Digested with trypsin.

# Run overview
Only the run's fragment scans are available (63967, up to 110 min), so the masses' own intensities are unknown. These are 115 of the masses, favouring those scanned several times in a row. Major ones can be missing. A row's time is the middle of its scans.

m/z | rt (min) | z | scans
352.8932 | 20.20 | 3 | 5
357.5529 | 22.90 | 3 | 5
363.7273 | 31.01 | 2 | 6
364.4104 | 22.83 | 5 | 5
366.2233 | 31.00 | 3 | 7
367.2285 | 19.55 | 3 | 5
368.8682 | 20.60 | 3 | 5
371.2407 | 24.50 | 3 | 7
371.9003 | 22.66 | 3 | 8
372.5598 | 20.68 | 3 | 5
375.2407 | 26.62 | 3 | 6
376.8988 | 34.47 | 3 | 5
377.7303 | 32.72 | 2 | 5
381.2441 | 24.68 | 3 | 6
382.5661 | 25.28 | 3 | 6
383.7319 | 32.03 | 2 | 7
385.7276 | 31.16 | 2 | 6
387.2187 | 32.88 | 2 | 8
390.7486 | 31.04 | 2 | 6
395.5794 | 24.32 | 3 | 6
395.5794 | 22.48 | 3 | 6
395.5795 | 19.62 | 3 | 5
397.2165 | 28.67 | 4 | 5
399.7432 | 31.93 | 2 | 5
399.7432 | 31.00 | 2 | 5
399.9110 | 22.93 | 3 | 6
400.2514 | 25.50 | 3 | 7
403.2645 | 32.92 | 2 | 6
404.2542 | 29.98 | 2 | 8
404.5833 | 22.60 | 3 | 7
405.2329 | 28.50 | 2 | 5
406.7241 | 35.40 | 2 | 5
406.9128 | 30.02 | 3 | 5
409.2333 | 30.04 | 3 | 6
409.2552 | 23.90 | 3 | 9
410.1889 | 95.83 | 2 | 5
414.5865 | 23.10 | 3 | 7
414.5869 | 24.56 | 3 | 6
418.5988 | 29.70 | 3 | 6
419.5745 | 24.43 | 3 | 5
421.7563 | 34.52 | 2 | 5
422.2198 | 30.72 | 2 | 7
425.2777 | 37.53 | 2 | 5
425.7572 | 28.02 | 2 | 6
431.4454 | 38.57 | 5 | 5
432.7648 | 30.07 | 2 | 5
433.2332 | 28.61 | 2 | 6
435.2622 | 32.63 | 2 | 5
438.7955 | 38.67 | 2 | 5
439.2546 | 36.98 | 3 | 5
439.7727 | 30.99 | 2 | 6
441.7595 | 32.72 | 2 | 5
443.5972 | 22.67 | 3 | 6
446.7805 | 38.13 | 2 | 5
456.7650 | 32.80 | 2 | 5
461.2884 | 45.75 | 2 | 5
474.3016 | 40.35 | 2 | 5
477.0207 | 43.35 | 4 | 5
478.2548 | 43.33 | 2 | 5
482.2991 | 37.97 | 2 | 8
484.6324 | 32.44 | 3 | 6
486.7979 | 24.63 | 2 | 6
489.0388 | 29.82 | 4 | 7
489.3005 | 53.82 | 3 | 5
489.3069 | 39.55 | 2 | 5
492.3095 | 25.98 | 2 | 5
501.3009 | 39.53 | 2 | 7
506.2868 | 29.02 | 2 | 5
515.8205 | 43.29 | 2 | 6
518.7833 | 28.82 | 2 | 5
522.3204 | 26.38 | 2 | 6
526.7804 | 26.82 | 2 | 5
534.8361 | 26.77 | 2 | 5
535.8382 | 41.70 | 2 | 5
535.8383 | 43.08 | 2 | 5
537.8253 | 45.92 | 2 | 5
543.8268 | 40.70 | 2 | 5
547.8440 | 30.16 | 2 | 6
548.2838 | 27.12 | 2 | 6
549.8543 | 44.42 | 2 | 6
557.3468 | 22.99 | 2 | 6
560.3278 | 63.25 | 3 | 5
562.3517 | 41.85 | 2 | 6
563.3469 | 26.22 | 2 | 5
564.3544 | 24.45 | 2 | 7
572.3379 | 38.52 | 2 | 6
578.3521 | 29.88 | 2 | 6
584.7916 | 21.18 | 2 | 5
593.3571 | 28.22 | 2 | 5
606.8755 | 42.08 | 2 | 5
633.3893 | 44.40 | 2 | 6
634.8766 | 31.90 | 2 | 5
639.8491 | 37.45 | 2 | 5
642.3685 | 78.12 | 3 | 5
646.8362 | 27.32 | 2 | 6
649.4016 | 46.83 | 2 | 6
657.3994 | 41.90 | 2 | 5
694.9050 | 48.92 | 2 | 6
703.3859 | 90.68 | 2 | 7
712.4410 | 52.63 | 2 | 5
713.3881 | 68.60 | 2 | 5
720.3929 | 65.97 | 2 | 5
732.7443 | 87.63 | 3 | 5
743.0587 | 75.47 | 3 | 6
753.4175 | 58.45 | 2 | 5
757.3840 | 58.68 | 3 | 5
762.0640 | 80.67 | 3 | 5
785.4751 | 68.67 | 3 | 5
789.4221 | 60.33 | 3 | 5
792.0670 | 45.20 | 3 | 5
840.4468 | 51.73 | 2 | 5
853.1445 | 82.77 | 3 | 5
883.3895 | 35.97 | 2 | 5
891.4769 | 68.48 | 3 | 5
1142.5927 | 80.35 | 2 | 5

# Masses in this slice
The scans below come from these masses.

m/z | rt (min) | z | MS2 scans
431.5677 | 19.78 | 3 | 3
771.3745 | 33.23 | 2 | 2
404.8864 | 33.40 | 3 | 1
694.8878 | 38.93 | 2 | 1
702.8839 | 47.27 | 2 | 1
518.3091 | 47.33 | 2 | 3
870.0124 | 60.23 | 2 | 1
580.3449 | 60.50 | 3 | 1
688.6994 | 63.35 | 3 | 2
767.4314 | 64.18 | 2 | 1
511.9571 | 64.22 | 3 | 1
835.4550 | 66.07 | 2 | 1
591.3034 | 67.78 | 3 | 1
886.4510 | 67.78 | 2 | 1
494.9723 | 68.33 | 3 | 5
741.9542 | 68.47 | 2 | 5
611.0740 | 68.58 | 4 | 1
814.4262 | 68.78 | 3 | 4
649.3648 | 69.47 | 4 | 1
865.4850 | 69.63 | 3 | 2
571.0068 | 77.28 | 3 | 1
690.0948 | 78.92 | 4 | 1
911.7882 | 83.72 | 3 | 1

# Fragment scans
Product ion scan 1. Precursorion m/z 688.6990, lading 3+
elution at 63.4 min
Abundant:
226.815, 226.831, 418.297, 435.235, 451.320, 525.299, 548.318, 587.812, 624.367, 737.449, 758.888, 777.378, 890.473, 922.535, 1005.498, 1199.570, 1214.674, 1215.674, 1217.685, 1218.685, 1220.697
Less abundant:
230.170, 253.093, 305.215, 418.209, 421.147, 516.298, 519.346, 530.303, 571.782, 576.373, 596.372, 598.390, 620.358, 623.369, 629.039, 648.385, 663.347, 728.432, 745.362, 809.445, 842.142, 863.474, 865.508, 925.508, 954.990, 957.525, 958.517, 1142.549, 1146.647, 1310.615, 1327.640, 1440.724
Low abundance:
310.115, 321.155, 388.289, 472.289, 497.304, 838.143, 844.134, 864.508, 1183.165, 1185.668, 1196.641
Best hit: (+304.21)-GYVLQGHDINDLPYR, 99%
Peak identities: 548.318 (y4) | 624.367 (b3) | 1005.498 (y8) | 525.299 (b2) | 890.473 (y7) | 1199.570 (y10) | 737.449 (b4) | 587.812 (b8 2+) | 758.888 (b11 2+) | 922.535 (b6) | 435.235 (y3) | 865.508 (b5) | 418.209 (y3-NH3) | 1327.640 (y11) | 305.215 (cleaved tag) | 571.782 (y9 2+) | 1142.549 (y9) | 253.093 (int. HD) | 596.372 (a3) | 1310.615 (y11-NH3) | 530.303 (b7 2+) | 1440.724 (y12) | 663.347 (y5) | 310.115 (int. GHD) | 321.155 (y2-NH3) | 497.304 (a2)

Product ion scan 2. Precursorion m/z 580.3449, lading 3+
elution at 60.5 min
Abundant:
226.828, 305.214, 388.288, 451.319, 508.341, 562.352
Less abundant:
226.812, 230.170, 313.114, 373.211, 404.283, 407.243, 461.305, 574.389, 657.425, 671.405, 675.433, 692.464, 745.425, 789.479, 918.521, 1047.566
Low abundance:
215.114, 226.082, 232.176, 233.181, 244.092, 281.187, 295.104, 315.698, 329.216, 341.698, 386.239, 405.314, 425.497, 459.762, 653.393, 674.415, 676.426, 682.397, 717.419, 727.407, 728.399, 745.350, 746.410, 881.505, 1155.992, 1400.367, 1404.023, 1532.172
Best hit: (+304.21)-VGLTNEELQK(+304.21), 99%
Peak identities: 562.352 (y2-NH3) | 451.319 (y1) | 305.214 (cleaved tag) | 574.389 (b3) | 461.305 (b2) | 675.433 (b4) | 657.425 (b4-H2O) | 692.464 (y3) | 1047.566 (b7) | 789.479 (b5) | 404.283 (b1) | 918.521 (b6)

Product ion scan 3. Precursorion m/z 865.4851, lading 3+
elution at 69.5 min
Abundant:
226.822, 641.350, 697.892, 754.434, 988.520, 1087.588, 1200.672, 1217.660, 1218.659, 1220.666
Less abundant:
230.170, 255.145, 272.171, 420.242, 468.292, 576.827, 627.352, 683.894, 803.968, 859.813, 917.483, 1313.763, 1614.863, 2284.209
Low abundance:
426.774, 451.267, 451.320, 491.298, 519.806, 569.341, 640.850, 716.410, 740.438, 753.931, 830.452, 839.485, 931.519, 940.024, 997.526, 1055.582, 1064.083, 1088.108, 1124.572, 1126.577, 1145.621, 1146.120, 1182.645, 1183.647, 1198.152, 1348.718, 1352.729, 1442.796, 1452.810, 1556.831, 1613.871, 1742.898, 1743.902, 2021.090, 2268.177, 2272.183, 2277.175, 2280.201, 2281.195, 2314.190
Best hit: (+304.21)-DK(+304.21)EGNEIIVASNFTPVPR, 99%
Peak identities: 641.350 (b6 2+) | 697.892 (b7 2+) | 754.434 (b8 2+) | 1087.588 (y10) | 988.520 (y9) | 1200.672 (y11) | 803.968 (b9 2+) | 917.483 (y8) | 468.292 (y4) | 420.242 (b1) | 859.813 (parent-NH3 3+) | 255.145 (y2-NH3) | 576.827 (b5 2+) | 1313.763 (y12) | 272.171 (y2) | 1614.863 (y15 13C) | 839.485 (b10 2+) | 569.341 (y5) | 491.298 (b3 2+) | 1088.108 (y17 2+) | 1183.647 (y11-NH3) | 830.452 (y7) | 1613.871 (y15) | 716.410 (y6) | 1442.796 (y13) | 1743.902 (y16 13C) | 931.519 (b12-NH3 2+) | 519.806 (b4 2+) | 940.024 (b12 2+) | 451.267 (y4-NH3) | 426.774 (b2 2+) | 1556.831 (y14) | 1064.083 (b14 2+) | 1742.898 (y16)

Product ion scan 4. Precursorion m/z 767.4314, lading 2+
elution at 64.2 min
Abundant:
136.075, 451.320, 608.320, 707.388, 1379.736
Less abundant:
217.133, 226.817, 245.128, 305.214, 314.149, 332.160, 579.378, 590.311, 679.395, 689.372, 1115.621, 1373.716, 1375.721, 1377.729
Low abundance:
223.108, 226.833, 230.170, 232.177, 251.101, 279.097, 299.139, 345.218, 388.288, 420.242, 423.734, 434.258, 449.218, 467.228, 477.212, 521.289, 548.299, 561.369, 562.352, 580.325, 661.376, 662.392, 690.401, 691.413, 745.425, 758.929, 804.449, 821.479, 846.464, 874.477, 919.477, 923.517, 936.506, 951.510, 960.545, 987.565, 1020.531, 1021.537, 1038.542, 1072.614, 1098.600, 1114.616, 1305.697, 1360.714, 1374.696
Best hit: (+304.21)-DQLQGILASER, 75%
Peak identities: 305.214 (cleaved tag) | 420.242 (b1) | 661.376 (b3) | 1114.616 (y10) | 758.929 (parent-NH3 2+) | 846.464 (b5) | 548.299 (b2) | 1072.614 (b7) | 745.425 (y7)
Probable second peptide in the scan: (+304.21)-ESSVPFSYYDNQQK(+304.21) (3+, m/z 767.39): 451.320 (y1) | 521.289 (b2) | 579.378 (y2) | 608.320 (b3) | 707.388 (b4) | 821.479 (y4) | 936.506 (y5) | 951.510 (b6) | 1038.542 (b7)

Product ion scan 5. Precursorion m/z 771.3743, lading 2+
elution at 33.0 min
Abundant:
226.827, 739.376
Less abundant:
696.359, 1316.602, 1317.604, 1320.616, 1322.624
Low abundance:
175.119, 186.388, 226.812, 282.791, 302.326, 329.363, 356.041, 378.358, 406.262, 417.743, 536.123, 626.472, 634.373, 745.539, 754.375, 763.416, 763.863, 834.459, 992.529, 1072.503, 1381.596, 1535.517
Best hit: (+304.21)-TVEEAM(+15.99)EQER, 90%
Peak identities: 739.376 (parent-CH4SO 2+) | 763.416 (b4) | 175.119 (y1) | 406.262 (b1) | 834.459 (b5) | 634.373 (b3)

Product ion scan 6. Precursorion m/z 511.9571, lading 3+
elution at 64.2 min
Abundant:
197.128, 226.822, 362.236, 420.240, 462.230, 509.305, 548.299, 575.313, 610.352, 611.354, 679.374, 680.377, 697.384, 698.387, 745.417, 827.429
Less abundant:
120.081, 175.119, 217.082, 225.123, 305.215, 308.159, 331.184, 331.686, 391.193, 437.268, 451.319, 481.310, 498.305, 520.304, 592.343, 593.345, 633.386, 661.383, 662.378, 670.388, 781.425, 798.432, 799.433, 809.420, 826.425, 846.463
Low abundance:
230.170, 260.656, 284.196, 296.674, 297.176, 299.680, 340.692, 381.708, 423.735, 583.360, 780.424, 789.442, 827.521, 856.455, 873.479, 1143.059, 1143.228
Best hit: (+304.21)-DQLQGILASER, 99%
Peak identities: 548.299 (b2) | 575.313 (y5) | 745.417 (y7) | 420.240 (b1) | 462.230 (y4) | 661.383 (b3) | 846.463 (b5) | 633.386 (a3) | 520.304 (a2) | 670.388 (y6-H2O) | 305.215 (cleaved tag) | 391.193 (y3) | 175.119 (y1) | 873.479 (y8) | 284.196 (int. GIL) | 789.442 (b4) | 856.455 (y8-NH3)

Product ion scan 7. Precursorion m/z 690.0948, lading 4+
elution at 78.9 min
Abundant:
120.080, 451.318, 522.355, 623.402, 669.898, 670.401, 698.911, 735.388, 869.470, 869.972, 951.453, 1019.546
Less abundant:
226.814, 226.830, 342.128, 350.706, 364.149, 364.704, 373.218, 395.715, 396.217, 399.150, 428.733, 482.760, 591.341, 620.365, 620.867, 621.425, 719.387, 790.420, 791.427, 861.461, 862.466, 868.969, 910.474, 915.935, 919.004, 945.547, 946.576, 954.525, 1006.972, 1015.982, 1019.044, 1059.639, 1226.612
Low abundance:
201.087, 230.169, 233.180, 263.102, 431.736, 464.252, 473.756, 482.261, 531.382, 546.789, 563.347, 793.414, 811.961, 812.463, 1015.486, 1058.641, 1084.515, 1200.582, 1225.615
Best hit: (+304.21)-QGTHQAMDDIRESVAELAYYR, 90%
Peak identities: 735.388 (y12 2+) | 951.453 (y16 2+) | 428.733 (b5 2+) | 591.341 (b3) | 1015.982 (y17 2+ 13C) | 364.704 (b4 2+) | 1006.972 (y17-NH3 2+) | 915.935 (y15 2+) | 910.474 (b6-NH3) | 1015.486 (y17 2+) | 464.252 (b6 2+) | 563.347 (a3) | 1200.582 (y10)

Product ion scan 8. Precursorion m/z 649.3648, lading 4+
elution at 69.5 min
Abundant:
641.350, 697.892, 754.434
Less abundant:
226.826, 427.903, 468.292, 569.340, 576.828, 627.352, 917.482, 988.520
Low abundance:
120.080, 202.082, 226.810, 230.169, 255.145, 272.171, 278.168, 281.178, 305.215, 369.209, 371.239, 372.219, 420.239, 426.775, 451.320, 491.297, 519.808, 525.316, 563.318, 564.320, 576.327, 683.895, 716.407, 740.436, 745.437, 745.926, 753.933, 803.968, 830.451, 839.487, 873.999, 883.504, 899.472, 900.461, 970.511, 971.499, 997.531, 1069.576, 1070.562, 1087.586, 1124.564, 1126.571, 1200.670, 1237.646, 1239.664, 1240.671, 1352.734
Same neutral mass as scan 3, in a different charge state and at about the same time. Recurring here: that scan's y4, y5, y6, y7, y8, y9, y10 and y11.
Best hit: (+304.21)-DK(+304.21)EGNEIIVASNFTPVPR, 99%
Peak identities: 641.350 (b6 2+) | 697.892 (b7 2+) | 754.434 (b8 2+) | 468.292 (y4) | 576.828 (b5 2+) | 917.482 (y8) | 988.520 (y9) | 569.340 (y5) | 716.407 (y6) | 519.808 (b4 2+) | 491.297 (b3 2+) | 272.171 (y2) | 1087.586 (y10) | 830.451 (y7) | 255.145 (y2-NH3) | 803.968 (b9 2+) | 426.775 (b2 2+) | 971.499 (y9-NH3) | 120.080 (imm. F) | 1070.562 (y10-NH3) | 839.487 (b10 2+) | 1200.670 (y11) | 900.461 (y8-NH3) | 420.239 (b1) | 873.999 (b11-H2O 2+) | 970.511 (y9-H2O) | 305.215 (cleaved tag) | 899.472 (y8-H2O) | 1069.576 (y10-H2O) | 745.926 (b8-NH3 2+) | 202.082 (int. SN) | 371.239 (y3)

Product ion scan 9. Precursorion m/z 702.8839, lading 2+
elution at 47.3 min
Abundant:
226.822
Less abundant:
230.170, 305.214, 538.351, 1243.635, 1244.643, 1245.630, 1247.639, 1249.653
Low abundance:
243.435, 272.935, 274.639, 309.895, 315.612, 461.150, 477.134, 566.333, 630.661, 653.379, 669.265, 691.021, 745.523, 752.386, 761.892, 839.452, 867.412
Best hit: (+304.21)-FNADDSK(+304.21), 85%
Peak identities: 538.351 (y2) | 305.214 (cleaved tag) | 566.333 (b2) | 867.412 (b5) | 752.386 (b4) | 653.379 (y3) | 839.452 (y5)

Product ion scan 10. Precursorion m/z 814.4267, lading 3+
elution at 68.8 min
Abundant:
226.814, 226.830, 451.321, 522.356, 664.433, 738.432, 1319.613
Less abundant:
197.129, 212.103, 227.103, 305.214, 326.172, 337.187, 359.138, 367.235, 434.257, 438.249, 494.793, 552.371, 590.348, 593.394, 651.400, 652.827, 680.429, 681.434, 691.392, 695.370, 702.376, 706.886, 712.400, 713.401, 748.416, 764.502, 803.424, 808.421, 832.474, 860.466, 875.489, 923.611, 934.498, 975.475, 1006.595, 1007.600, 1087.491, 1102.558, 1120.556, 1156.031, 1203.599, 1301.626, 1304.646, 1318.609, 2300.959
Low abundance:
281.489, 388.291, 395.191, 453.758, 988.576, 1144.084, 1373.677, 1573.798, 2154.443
Best hit: (+304.21)-EGVTGWADTTMLHSEAK(+304.21), 99%
Peak identities: 451.321 (y1) | 738.432 (y4) | 522.356 (y2) | 748.416 (b5) | 438.249 (y5 2+) | 808.421 (parent-H2O 3+) | 651.400 (y3) | 1203.599 (b9-H2O) | 875.489 (y5) | 1304.646 (b10-H2O) | 434.257 (b1) | 305.214 (cleaved tag) | 1102.558 (b8-H2O) | 1120.556 (b8) | 934.498 (b6) | 691.392 (b4) | 494.793 (y6 2+) | 590.348 (b3) | 988.576 (y6)

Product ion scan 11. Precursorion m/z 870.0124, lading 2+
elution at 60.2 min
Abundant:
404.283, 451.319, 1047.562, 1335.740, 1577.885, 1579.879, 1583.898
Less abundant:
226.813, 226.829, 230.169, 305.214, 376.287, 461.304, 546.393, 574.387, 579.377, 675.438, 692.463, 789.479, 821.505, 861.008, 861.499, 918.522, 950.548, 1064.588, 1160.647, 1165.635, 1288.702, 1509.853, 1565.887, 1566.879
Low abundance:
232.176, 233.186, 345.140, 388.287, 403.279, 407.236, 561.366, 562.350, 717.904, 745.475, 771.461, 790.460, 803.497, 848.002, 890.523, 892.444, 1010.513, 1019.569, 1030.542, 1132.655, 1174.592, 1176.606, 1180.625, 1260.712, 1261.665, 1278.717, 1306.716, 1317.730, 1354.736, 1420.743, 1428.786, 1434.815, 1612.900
Same neutral mass as scan 2, in a different charge state and at about the same time. The peaks in common include that scan's b2, b3, b4, b5, b6, b7, y1 and y3.
Best hit: (+304.21)-VGLTNEELQK(+304.21), 99%
Peak identities: 404.283 (b1) | 1047.562 (b7) | 451.319 (y1) | 1335.740 (y9) | 1160.647 (b8) | 692.463 (y3) | 574.387 (b3) | 579.377 (y2) | 918.522 (b6) | 861.499 (parent-NH3 2+) | 461.304 (b2) | 305.214 (cleaved tag) | 1288.702 (b9) | 376.287 (a1) | 1165.635 (y7) | 821.505 (y4) | 1064.588 (y6) | 861.008 (parent-H2O 2+) | 675.438 (b4) | 789.479 (b5) | 546.393 (a3) | 950.548 (y5) | 562.350 (y2-NH3) | 1019.569 (a7) | 890.523 (a6) | 1260.712 (y8-H2O) | 1317.730 (y9-H2O) | 1278.717 (y8) | 803.497 (y4-H2O) | 1132.655 (a8) | 1030.542 (b7-NH3) | 561.366 (y2-H2O) | 771.461 (b5-H2O) | 345.140 (int. TNE)

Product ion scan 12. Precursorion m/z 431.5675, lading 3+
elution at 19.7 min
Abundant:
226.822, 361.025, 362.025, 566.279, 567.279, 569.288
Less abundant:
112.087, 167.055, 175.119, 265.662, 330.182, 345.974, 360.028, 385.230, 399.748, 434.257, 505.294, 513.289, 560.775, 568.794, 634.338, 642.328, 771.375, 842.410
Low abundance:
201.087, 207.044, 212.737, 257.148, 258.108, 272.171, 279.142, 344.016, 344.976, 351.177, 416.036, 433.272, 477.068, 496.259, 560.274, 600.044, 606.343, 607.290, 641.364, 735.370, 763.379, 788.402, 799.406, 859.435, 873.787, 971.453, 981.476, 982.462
Best hit: (+304.21)-EAEEQARR, 99%
Peak identities: 842.410 (y7-NH3) | 330.182 (y5 2+) | 175.119 (y1) | 434.257 (b1) | 505.294 (b2) | 265.662 (y4 2+) | 634.338 (b3) | 513.289 (y4-NH3) | 642.328 (y5-NH3) | 112.087 (imm. R-NH3) | 771.375 (y6-NH3) | 385.230 (y3-NH3) | 763.379 (b4) | 859.435 (y7) | 788.402 (y6) | 606.343 (a3) | 257.148 (y4-NH3 2+)

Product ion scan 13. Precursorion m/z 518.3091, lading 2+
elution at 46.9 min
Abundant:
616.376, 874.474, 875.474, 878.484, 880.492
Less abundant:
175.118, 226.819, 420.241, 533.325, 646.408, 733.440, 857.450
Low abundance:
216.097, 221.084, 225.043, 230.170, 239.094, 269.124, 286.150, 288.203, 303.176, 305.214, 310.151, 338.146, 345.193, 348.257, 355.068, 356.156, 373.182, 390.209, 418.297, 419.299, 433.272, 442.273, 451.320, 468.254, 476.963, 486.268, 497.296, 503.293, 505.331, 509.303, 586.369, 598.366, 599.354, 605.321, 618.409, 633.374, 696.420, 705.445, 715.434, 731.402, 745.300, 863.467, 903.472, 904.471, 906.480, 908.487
Best hit: (+304.21)-LDLSAGR, 60%
Peak identities: 533.325 (b2) | 646.408 (b3) | 175.118 (y1) | 733.440 (b4) | 373.182 (y4-NH3) | 715.434 (b4-H2O) | 390.209 (y4) | 509.303 (parent-H2O 2+) | 286.150 (y3-NH3) | 503.293 (y5) | 305.214 (cleaved tag) | 303.176 (y3) | 486.268 (y5-NH3) | 505.331 (a2) | 618.409 (a3) | 705.445 (a4) | 418.297 (b1)

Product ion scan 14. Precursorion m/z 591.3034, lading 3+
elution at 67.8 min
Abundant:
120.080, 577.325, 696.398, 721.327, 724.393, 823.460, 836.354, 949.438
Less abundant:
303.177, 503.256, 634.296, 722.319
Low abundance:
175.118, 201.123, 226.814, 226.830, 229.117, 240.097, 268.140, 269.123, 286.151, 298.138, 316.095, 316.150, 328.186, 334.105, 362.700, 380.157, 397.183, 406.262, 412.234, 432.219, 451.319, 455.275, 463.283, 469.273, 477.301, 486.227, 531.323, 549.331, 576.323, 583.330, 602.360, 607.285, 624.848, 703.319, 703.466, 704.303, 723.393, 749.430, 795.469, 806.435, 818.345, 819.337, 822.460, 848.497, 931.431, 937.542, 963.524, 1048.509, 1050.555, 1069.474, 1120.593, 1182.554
Best hit: (+304.21)-TGNFVIDSMAEQR, 99%
Peak identities: 577.325 (b3) | 724.393 (b4) | 836.354 (y7) | 949.438 (y8) | 721.327 (y6) | 120.080 (imm. F) | 823.460 (b5) | 696.398 (a4) | 503.256 (y4) | 303.177 (y2) | 634.296 (y5) | 175.118 (y1) | 463.283 (b2) | 406.262 (b1) | 286.151 (y2-NH3) | 334.105 (int. DSM) | 549.331 (a3) | 432.219 (y3) | 795.469 (a5) | 1048.509 (y9) | 818.345 (y7-H2O) | 931.431 (y8-H2O) | 316.095 (int. DSM-H2O) | 229.117 (int. ID) | 316.150 (int. IDS) | 704.303 (y6-NH3) | 486.227 (y4-NH3) | 806.435 (b5-NH3) | 201.123 (int. ID-CO) | 298.138 (int. IDS-H2O) | 1120.593 (b8-H2O) | 328.186 (int. VID) | 703.319 (y6-H2O)

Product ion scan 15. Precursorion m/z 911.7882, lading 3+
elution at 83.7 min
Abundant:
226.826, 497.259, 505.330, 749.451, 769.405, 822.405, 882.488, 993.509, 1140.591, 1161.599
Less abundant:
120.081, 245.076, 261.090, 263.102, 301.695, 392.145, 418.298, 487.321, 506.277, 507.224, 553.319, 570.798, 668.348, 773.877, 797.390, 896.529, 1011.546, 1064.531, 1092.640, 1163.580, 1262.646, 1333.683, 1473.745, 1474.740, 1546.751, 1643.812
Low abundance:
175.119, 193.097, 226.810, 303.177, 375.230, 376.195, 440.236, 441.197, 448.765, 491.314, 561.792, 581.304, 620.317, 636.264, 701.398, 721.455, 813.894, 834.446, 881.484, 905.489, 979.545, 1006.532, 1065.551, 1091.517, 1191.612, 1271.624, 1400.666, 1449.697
Best hit: (+304.21)-LSPFFDEMQ(+0.98)ATPAPVEDIHGAR, 98%
Peak identities: 1161.599 (y11) | 749.451 (b4) | 505.330 (b2) | 993.509 (y9) | 1140.591 (b7) | 497.259 (y9 2+) | 553.319 (y5) | 245.076 (int. DE) | 1011.546 (b6) | 507.224 (int. PFFD) | 418.298 (b1) | 1262.646 (y12) | 797.390 (y7) | 392.145 (int. FDE) | 1333.683 (y13) | 263.102 (int. FD) | 668.348 (y6) | 487.321 (b2-H2O) | 120.081 (imm. F) | 261.090 (int. EM) | 440.236 (y4) | 1400.666 (b9) | 1271.624 (b8) | 581.304 (y11 2+) | 303.177 (y3) | 175.119 (y1) | 721.455 (a4) | 636.264 (int. PFFDE) | 441.197 (int. PVED)

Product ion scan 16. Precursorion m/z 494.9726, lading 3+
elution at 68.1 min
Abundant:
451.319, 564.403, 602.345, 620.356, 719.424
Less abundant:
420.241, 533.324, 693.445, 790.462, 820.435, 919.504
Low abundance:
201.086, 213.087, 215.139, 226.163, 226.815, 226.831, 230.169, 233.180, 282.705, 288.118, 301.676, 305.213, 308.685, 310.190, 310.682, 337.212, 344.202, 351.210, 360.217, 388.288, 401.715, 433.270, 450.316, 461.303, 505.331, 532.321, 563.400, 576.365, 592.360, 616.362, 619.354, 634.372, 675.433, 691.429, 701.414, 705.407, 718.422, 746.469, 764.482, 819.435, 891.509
Best hit: (+304.21)-DLSVAELK(+304.21), 99%
Peak identities: 451.319 (y1) | 620.356 (b3) | 564.403 (y2) | 602.345 (b3-H2O) | 719.424 (b4) | 533.324 (b2) | 420.241 (b1) | 790.462 (b5) | 919.504 (b6) | 693.445 (y3) | 764.482 (y4) | 691.429 (a4) | 201.086 (int. AE) | 701.414 (b4-H2O) | 675.433 (y3-H2O) | 305.213 (cleaved tag) | 505.331 (a2) | 592.360 (a3) | 282.705 (y2 2+) | 891.509 (a6) | 226.163 (y1 2+) | 746.469 (y4-H2O)

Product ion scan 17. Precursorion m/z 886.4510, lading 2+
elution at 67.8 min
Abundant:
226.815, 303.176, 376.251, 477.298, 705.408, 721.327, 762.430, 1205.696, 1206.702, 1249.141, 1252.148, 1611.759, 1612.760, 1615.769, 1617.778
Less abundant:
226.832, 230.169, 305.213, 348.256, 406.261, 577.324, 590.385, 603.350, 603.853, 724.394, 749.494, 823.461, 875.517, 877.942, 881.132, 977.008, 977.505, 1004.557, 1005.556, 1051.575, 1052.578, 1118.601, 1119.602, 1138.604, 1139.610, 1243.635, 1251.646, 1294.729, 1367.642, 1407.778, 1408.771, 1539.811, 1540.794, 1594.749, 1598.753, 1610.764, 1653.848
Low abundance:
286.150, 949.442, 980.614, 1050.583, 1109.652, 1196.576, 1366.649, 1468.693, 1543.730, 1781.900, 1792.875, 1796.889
The same neutral mass as scan 14, at another charge and at about the same time. The peaks in common include scan 14's b1, b3, b4, b5, y2, y6 and y8.
Best hit: (+304.21)-TGNFVIDSMAEQR, 99%
Peak identities: 721.327 (y6) | 303.176 (y2) | 1052.578 (b7 13C) | 305.213 (cleaved tag) | 1051.575 (b7) | 823.461 (b5) | 724.394 (b4) | 877.942 (parent-NH3 2+) | 406.261 (b1) | 577.324 (b3) | 1139.610 (b8 13C) | 1138.604 (b8) | 949.442 (y8) | 286.150 (y2-NH3) | 1366.649 (y12)
Probable second peptide in the scan: (+304.21)-ATIDGLENMNSPEMVAAK(+304.21)R (3+, m/z 885.81): 477.298 (b2) | 590.385 (b3) | 705.408 (b4) | 749.494 (y4) | 762.430 (b5) | 875.517 (b6) | 1004.557 (b7) | 1118.601 (b8) | 1205.696 (y8)

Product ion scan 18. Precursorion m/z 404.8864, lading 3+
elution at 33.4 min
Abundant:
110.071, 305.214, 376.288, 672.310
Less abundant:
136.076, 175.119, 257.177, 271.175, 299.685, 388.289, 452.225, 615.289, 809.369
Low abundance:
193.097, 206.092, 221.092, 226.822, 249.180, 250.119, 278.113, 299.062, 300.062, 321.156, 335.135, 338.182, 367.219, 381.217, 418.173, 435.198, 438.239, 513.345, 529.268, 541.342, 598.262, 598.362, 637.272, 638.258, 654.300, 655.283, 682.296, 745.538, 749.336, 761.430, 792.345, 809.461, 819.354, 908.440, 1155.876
Best hit: (+304.21)-VHGYNYR, 99%
Peak identities: 672.310 (y5) | 110.071 (imm. H) | 305.214 (cleaved tag) | 376.288 (a1) | 809.369 (y6) | 271.175 (b2 2+) | 615.289 (y4) | 452.225 (y3) | 299.685 (b3 2+) | 136.076 (imm. Y) | 175.119 (y1) | 435.198 (y3-NH3) | 321.156 (y2-NH3) | 250.119 (int. YN-CO) | 193.097 (int. GY-CO) | 338.182 (y2) | 655.283 (y5-NH3) | 278.113 (int. YN) | 335.135 (int. GYN) | 438.239 (b5 2+) | 221.092 (int. GY) | 541.342 (b2) | 598.362 (b3) | 792.345 (y6-NH3) | 381.217 (b4 2+) | 598.262 (y4-NH3) | 513.345 (a2) | 761.430 (b4)

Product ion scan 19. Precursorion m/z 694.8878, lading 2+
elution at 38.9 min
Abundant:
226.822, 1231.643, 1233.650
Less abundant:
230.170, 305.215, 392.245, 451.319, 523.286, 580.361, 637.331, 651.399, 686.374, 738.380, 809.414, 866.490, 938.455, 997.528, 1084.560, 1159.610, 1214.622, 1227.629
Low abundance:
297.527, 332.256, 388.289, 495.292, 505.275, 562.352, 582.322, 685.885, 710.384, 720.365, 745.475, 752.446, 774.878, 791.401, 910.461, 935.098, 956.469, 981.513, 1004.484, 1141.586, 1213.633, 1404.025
Best hit: (+304.21)-SMNTAEK(+304.21), 99%
Peak identities: 451.319 (y1) | 938.455 (b6) | 392.245 (b1) | 580.361 (y2) | 637.331 (b3) | 738.380 (b4) | 651.399 (y3) | 866.490 (y5) | 809.414 (b5) | 305.215 (cleaved tag) | 523.286 (b2) | 997.528 (y6) | 686.374 (parent-NH3 2+) | 685.885 (parent-H2O 2+) | 752.446 (y4) | 791.401 (b5-H2O) | 562.352 (y2-H2O) | 495.292 (a2) | 710.384 (a4) | 505.275 (b2-H2O) | 910.461 (a6) | 720.365 (b4-H2O)

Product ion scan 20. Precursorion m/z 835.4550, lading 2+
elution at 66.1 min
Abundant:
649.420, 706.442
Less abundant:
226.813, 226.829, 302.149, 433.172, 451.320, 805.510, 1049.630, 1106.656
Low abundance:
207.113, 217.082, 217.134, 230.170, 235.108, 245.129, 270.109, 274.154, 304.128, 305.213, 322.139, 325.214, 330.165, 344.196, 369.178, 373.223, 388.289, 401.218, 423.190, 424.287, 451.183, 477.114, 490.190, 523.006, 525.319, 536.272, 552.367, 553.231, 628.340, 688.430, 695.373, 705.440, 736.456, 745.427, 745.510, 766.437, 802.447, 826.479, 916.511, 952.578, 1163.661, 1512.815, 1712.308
Best hit: YASEIGPFVGPTK(+304.21), 99%
Peak identities: 706.442 (y4) | 649.420 (y3) | 1106.656 (y8) | 451.320 (y1) | 1049.630 (y7) | 805.510 (y5) | 302.149 (int. GPF) | 433.172 (b4-H2O) | 245.129 (int. PF) | 451.183 (b4) | 322.139 (b3) | 235.108 (b2) | 217.134 (int. PF-CO) | 552.367 (y2) | 952.578 (y6) | 525.319 (y7 2+) | 217.082 (int. SE) | 401.218 (int. GPFV) | 305.213 (cleaved tag) | 304.128 (b3-H2O) | 330.165 (int. SEI) | 344.196 (int. PFV) | 688.430 (y4-H2O) | 207.113 (a2) | 423.190 (a4)

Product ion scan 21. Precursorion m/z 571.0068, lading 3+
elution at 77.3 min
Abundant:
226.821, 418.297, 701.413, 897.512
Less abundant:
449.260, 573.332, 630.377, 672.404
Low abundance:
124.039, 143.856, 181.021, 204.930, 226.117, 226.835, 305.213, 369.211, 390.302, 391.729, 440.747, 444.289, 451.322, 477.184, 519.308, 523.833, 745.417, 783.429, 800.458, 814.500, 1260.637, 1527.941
Best hit: (+304.21)-IPN(+0.98)ALPQVEGVIR, 98%
Peak identities: 418.297 (b1) | 897.512 (y8) | 701.413 (b4) | 672.404 (y6) | 630.377 (b3) | 449.260 (y8 2+) | 573.332 (y5) | 800.458 (y7) | 444.289 (y4) | 226.117 (int. PQ) | 814.500 (b5) | 305.213 (cleaved tag) | 390.302 (a1) | 440.747 (y8-NH3 2+) | 783.429 (y7-NH3) | 391.729 (y7-H2O 2+)

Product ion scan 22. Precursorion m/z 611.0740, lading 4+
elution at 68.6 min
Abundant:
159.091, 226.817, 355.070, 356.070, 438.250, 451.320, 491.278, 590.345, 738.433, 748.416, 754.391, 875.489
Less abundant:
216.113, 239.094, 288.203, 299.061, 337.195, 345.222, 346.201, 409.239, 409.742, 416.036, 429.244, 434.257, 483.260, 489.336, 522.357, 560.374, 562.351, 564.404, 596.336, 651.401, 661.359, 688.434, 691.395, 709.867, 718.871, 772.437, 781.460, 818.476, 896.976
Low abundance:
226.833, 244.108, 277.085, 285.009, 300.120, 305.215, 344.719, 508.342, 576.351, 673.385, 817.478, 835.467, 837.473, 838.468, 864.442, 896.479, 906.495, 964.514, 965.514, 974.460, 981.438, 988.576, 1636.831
The same neutral mass as scan 10, in a different charge state and at about the same time. Recurring here: that scan's b5, y1, y2, y3, y4, y5, y5 2+ and y6.
Best hit: (+304.21)-EGVTGWADTTMLHSEAK(+304.21), 90%
Peak identities: 748.416 (b5) | 159.091 (imm. W) | 738.433 (y4) | 491.278 (b2) | 590.345 (b3) | 451.320 (y1) | 438.250 (y5 2+) | 875.489 (y5) | 754.391 (y11 2+) | 691.395 (b4) | 522.357 (y2) | 718.871 (y10 2+) | 651.401 (y3) | 562.351 (a3) | 434.257 (b1) | 661.359 (y9 2+) | 429.244 (y5-H2O 2+) | 216.113 (int. GW-CO) | 709.867 (y10-H2O 2+) | 673.385 (b4-H2O) | 244.108 (int. GW) | 988.576 (y6) | 305.215 (cleaved tag)

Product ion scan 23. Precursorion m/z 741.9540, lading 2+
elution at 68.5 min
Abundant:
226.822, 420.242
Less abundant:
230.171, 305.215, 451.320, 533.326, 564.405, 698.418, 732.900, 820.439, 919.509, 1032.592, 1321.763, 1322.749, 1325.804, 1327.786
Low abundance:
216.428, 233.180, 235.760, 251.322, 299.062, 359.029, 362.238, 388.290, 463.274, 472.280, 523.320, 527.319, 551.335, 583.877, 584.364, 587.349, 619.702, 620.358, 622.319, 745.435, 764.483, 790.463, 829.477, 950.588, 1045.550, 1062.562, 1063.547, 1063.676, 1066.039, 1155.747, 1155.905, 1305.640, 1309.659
Same neutral mass as scan 16, in a different charge state and at about the same time. The peaks in common include that scan's b1, b2, b3, b5, b6, y1, y2 and y4.
Best hit: (+304.21)-DLSVAELK(+304.21), 99%
Peak identities: 420.242 (b1) | 451.320 (y1) | 919.509 (b6) | 1032.592 (b7) | 533.326 (b2) | 564.405 (y2) | 305.215 (cleaved tag) | 764.483 (y4) | 620.358 (b3) | 1063.676 (y7) | 790.463 (b5) | 950.588 (y6)

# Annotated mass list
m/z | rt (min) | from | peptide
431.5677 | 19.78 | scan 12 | (+304.21)-EAEEQARR
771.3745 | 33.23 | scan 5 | (+304.21)-TVEEAM(+15.99)EQER
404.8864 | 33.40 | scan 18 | (+304.21)-VHGYNYR
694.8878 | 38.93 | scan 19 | (+304.21)-SMNTAEK(+304.21)
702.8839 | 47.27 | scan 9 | (+304.21)-FNADDSK(+304.21)
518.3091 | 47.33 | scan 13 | (+304.21)-LDLSAGR (uncertain)
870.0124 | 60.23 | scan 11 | (+304.21)-VGLTNEELQK(+304.21)
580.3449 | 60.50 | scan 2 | (+304.21)-VGLTNEELQK(+304.21)
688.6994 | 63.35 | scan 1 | (+304.21)-GYVLQGHDINDLPYR
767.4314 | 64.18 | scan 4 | (+304.21)-DQLQGILASER (uncertain)
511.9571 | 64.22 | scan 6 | (+304.21)-DQLQGILASER
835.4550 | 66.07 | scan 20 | YASEIGPFVGPTK(+304.21)
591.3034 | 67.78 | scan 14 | (+304.21)-TGNFVIDSMAEQR
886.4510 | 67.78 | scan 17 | (+304.21)-TGNFVIDSMAEQR
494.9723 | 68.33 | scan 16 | (+304.21)-DLSVAELK(+304.21)
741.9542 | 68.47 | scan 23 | (+304.21)-DLSVAELK(+304.21)
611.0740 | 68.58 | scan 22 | (+304.21)-EGVTGWADTTMLHSEAK(+304.21)
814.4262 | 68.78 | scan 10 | (+304.21)-EGVTGWADTTMLHSEAK(+304.21)
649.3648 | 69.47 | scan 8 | (+304.21)-DK(+304.21)EGNEIIVASNFTPVPR
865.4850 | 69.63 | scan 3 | (+304.21)-DK(+304.21)EGNEIIVASNFTPVPR
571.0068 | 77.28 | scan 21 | (+304.21)-IPN(+0.98)ALPQVEGVIR
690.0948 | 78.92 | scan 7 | (+304.21)-QGTHQAMDDIRESVAELAYYR
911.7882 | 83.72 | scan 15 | (+304.21)-LSPFFDEMQ(+0.98)ATPAPVEDIHGAR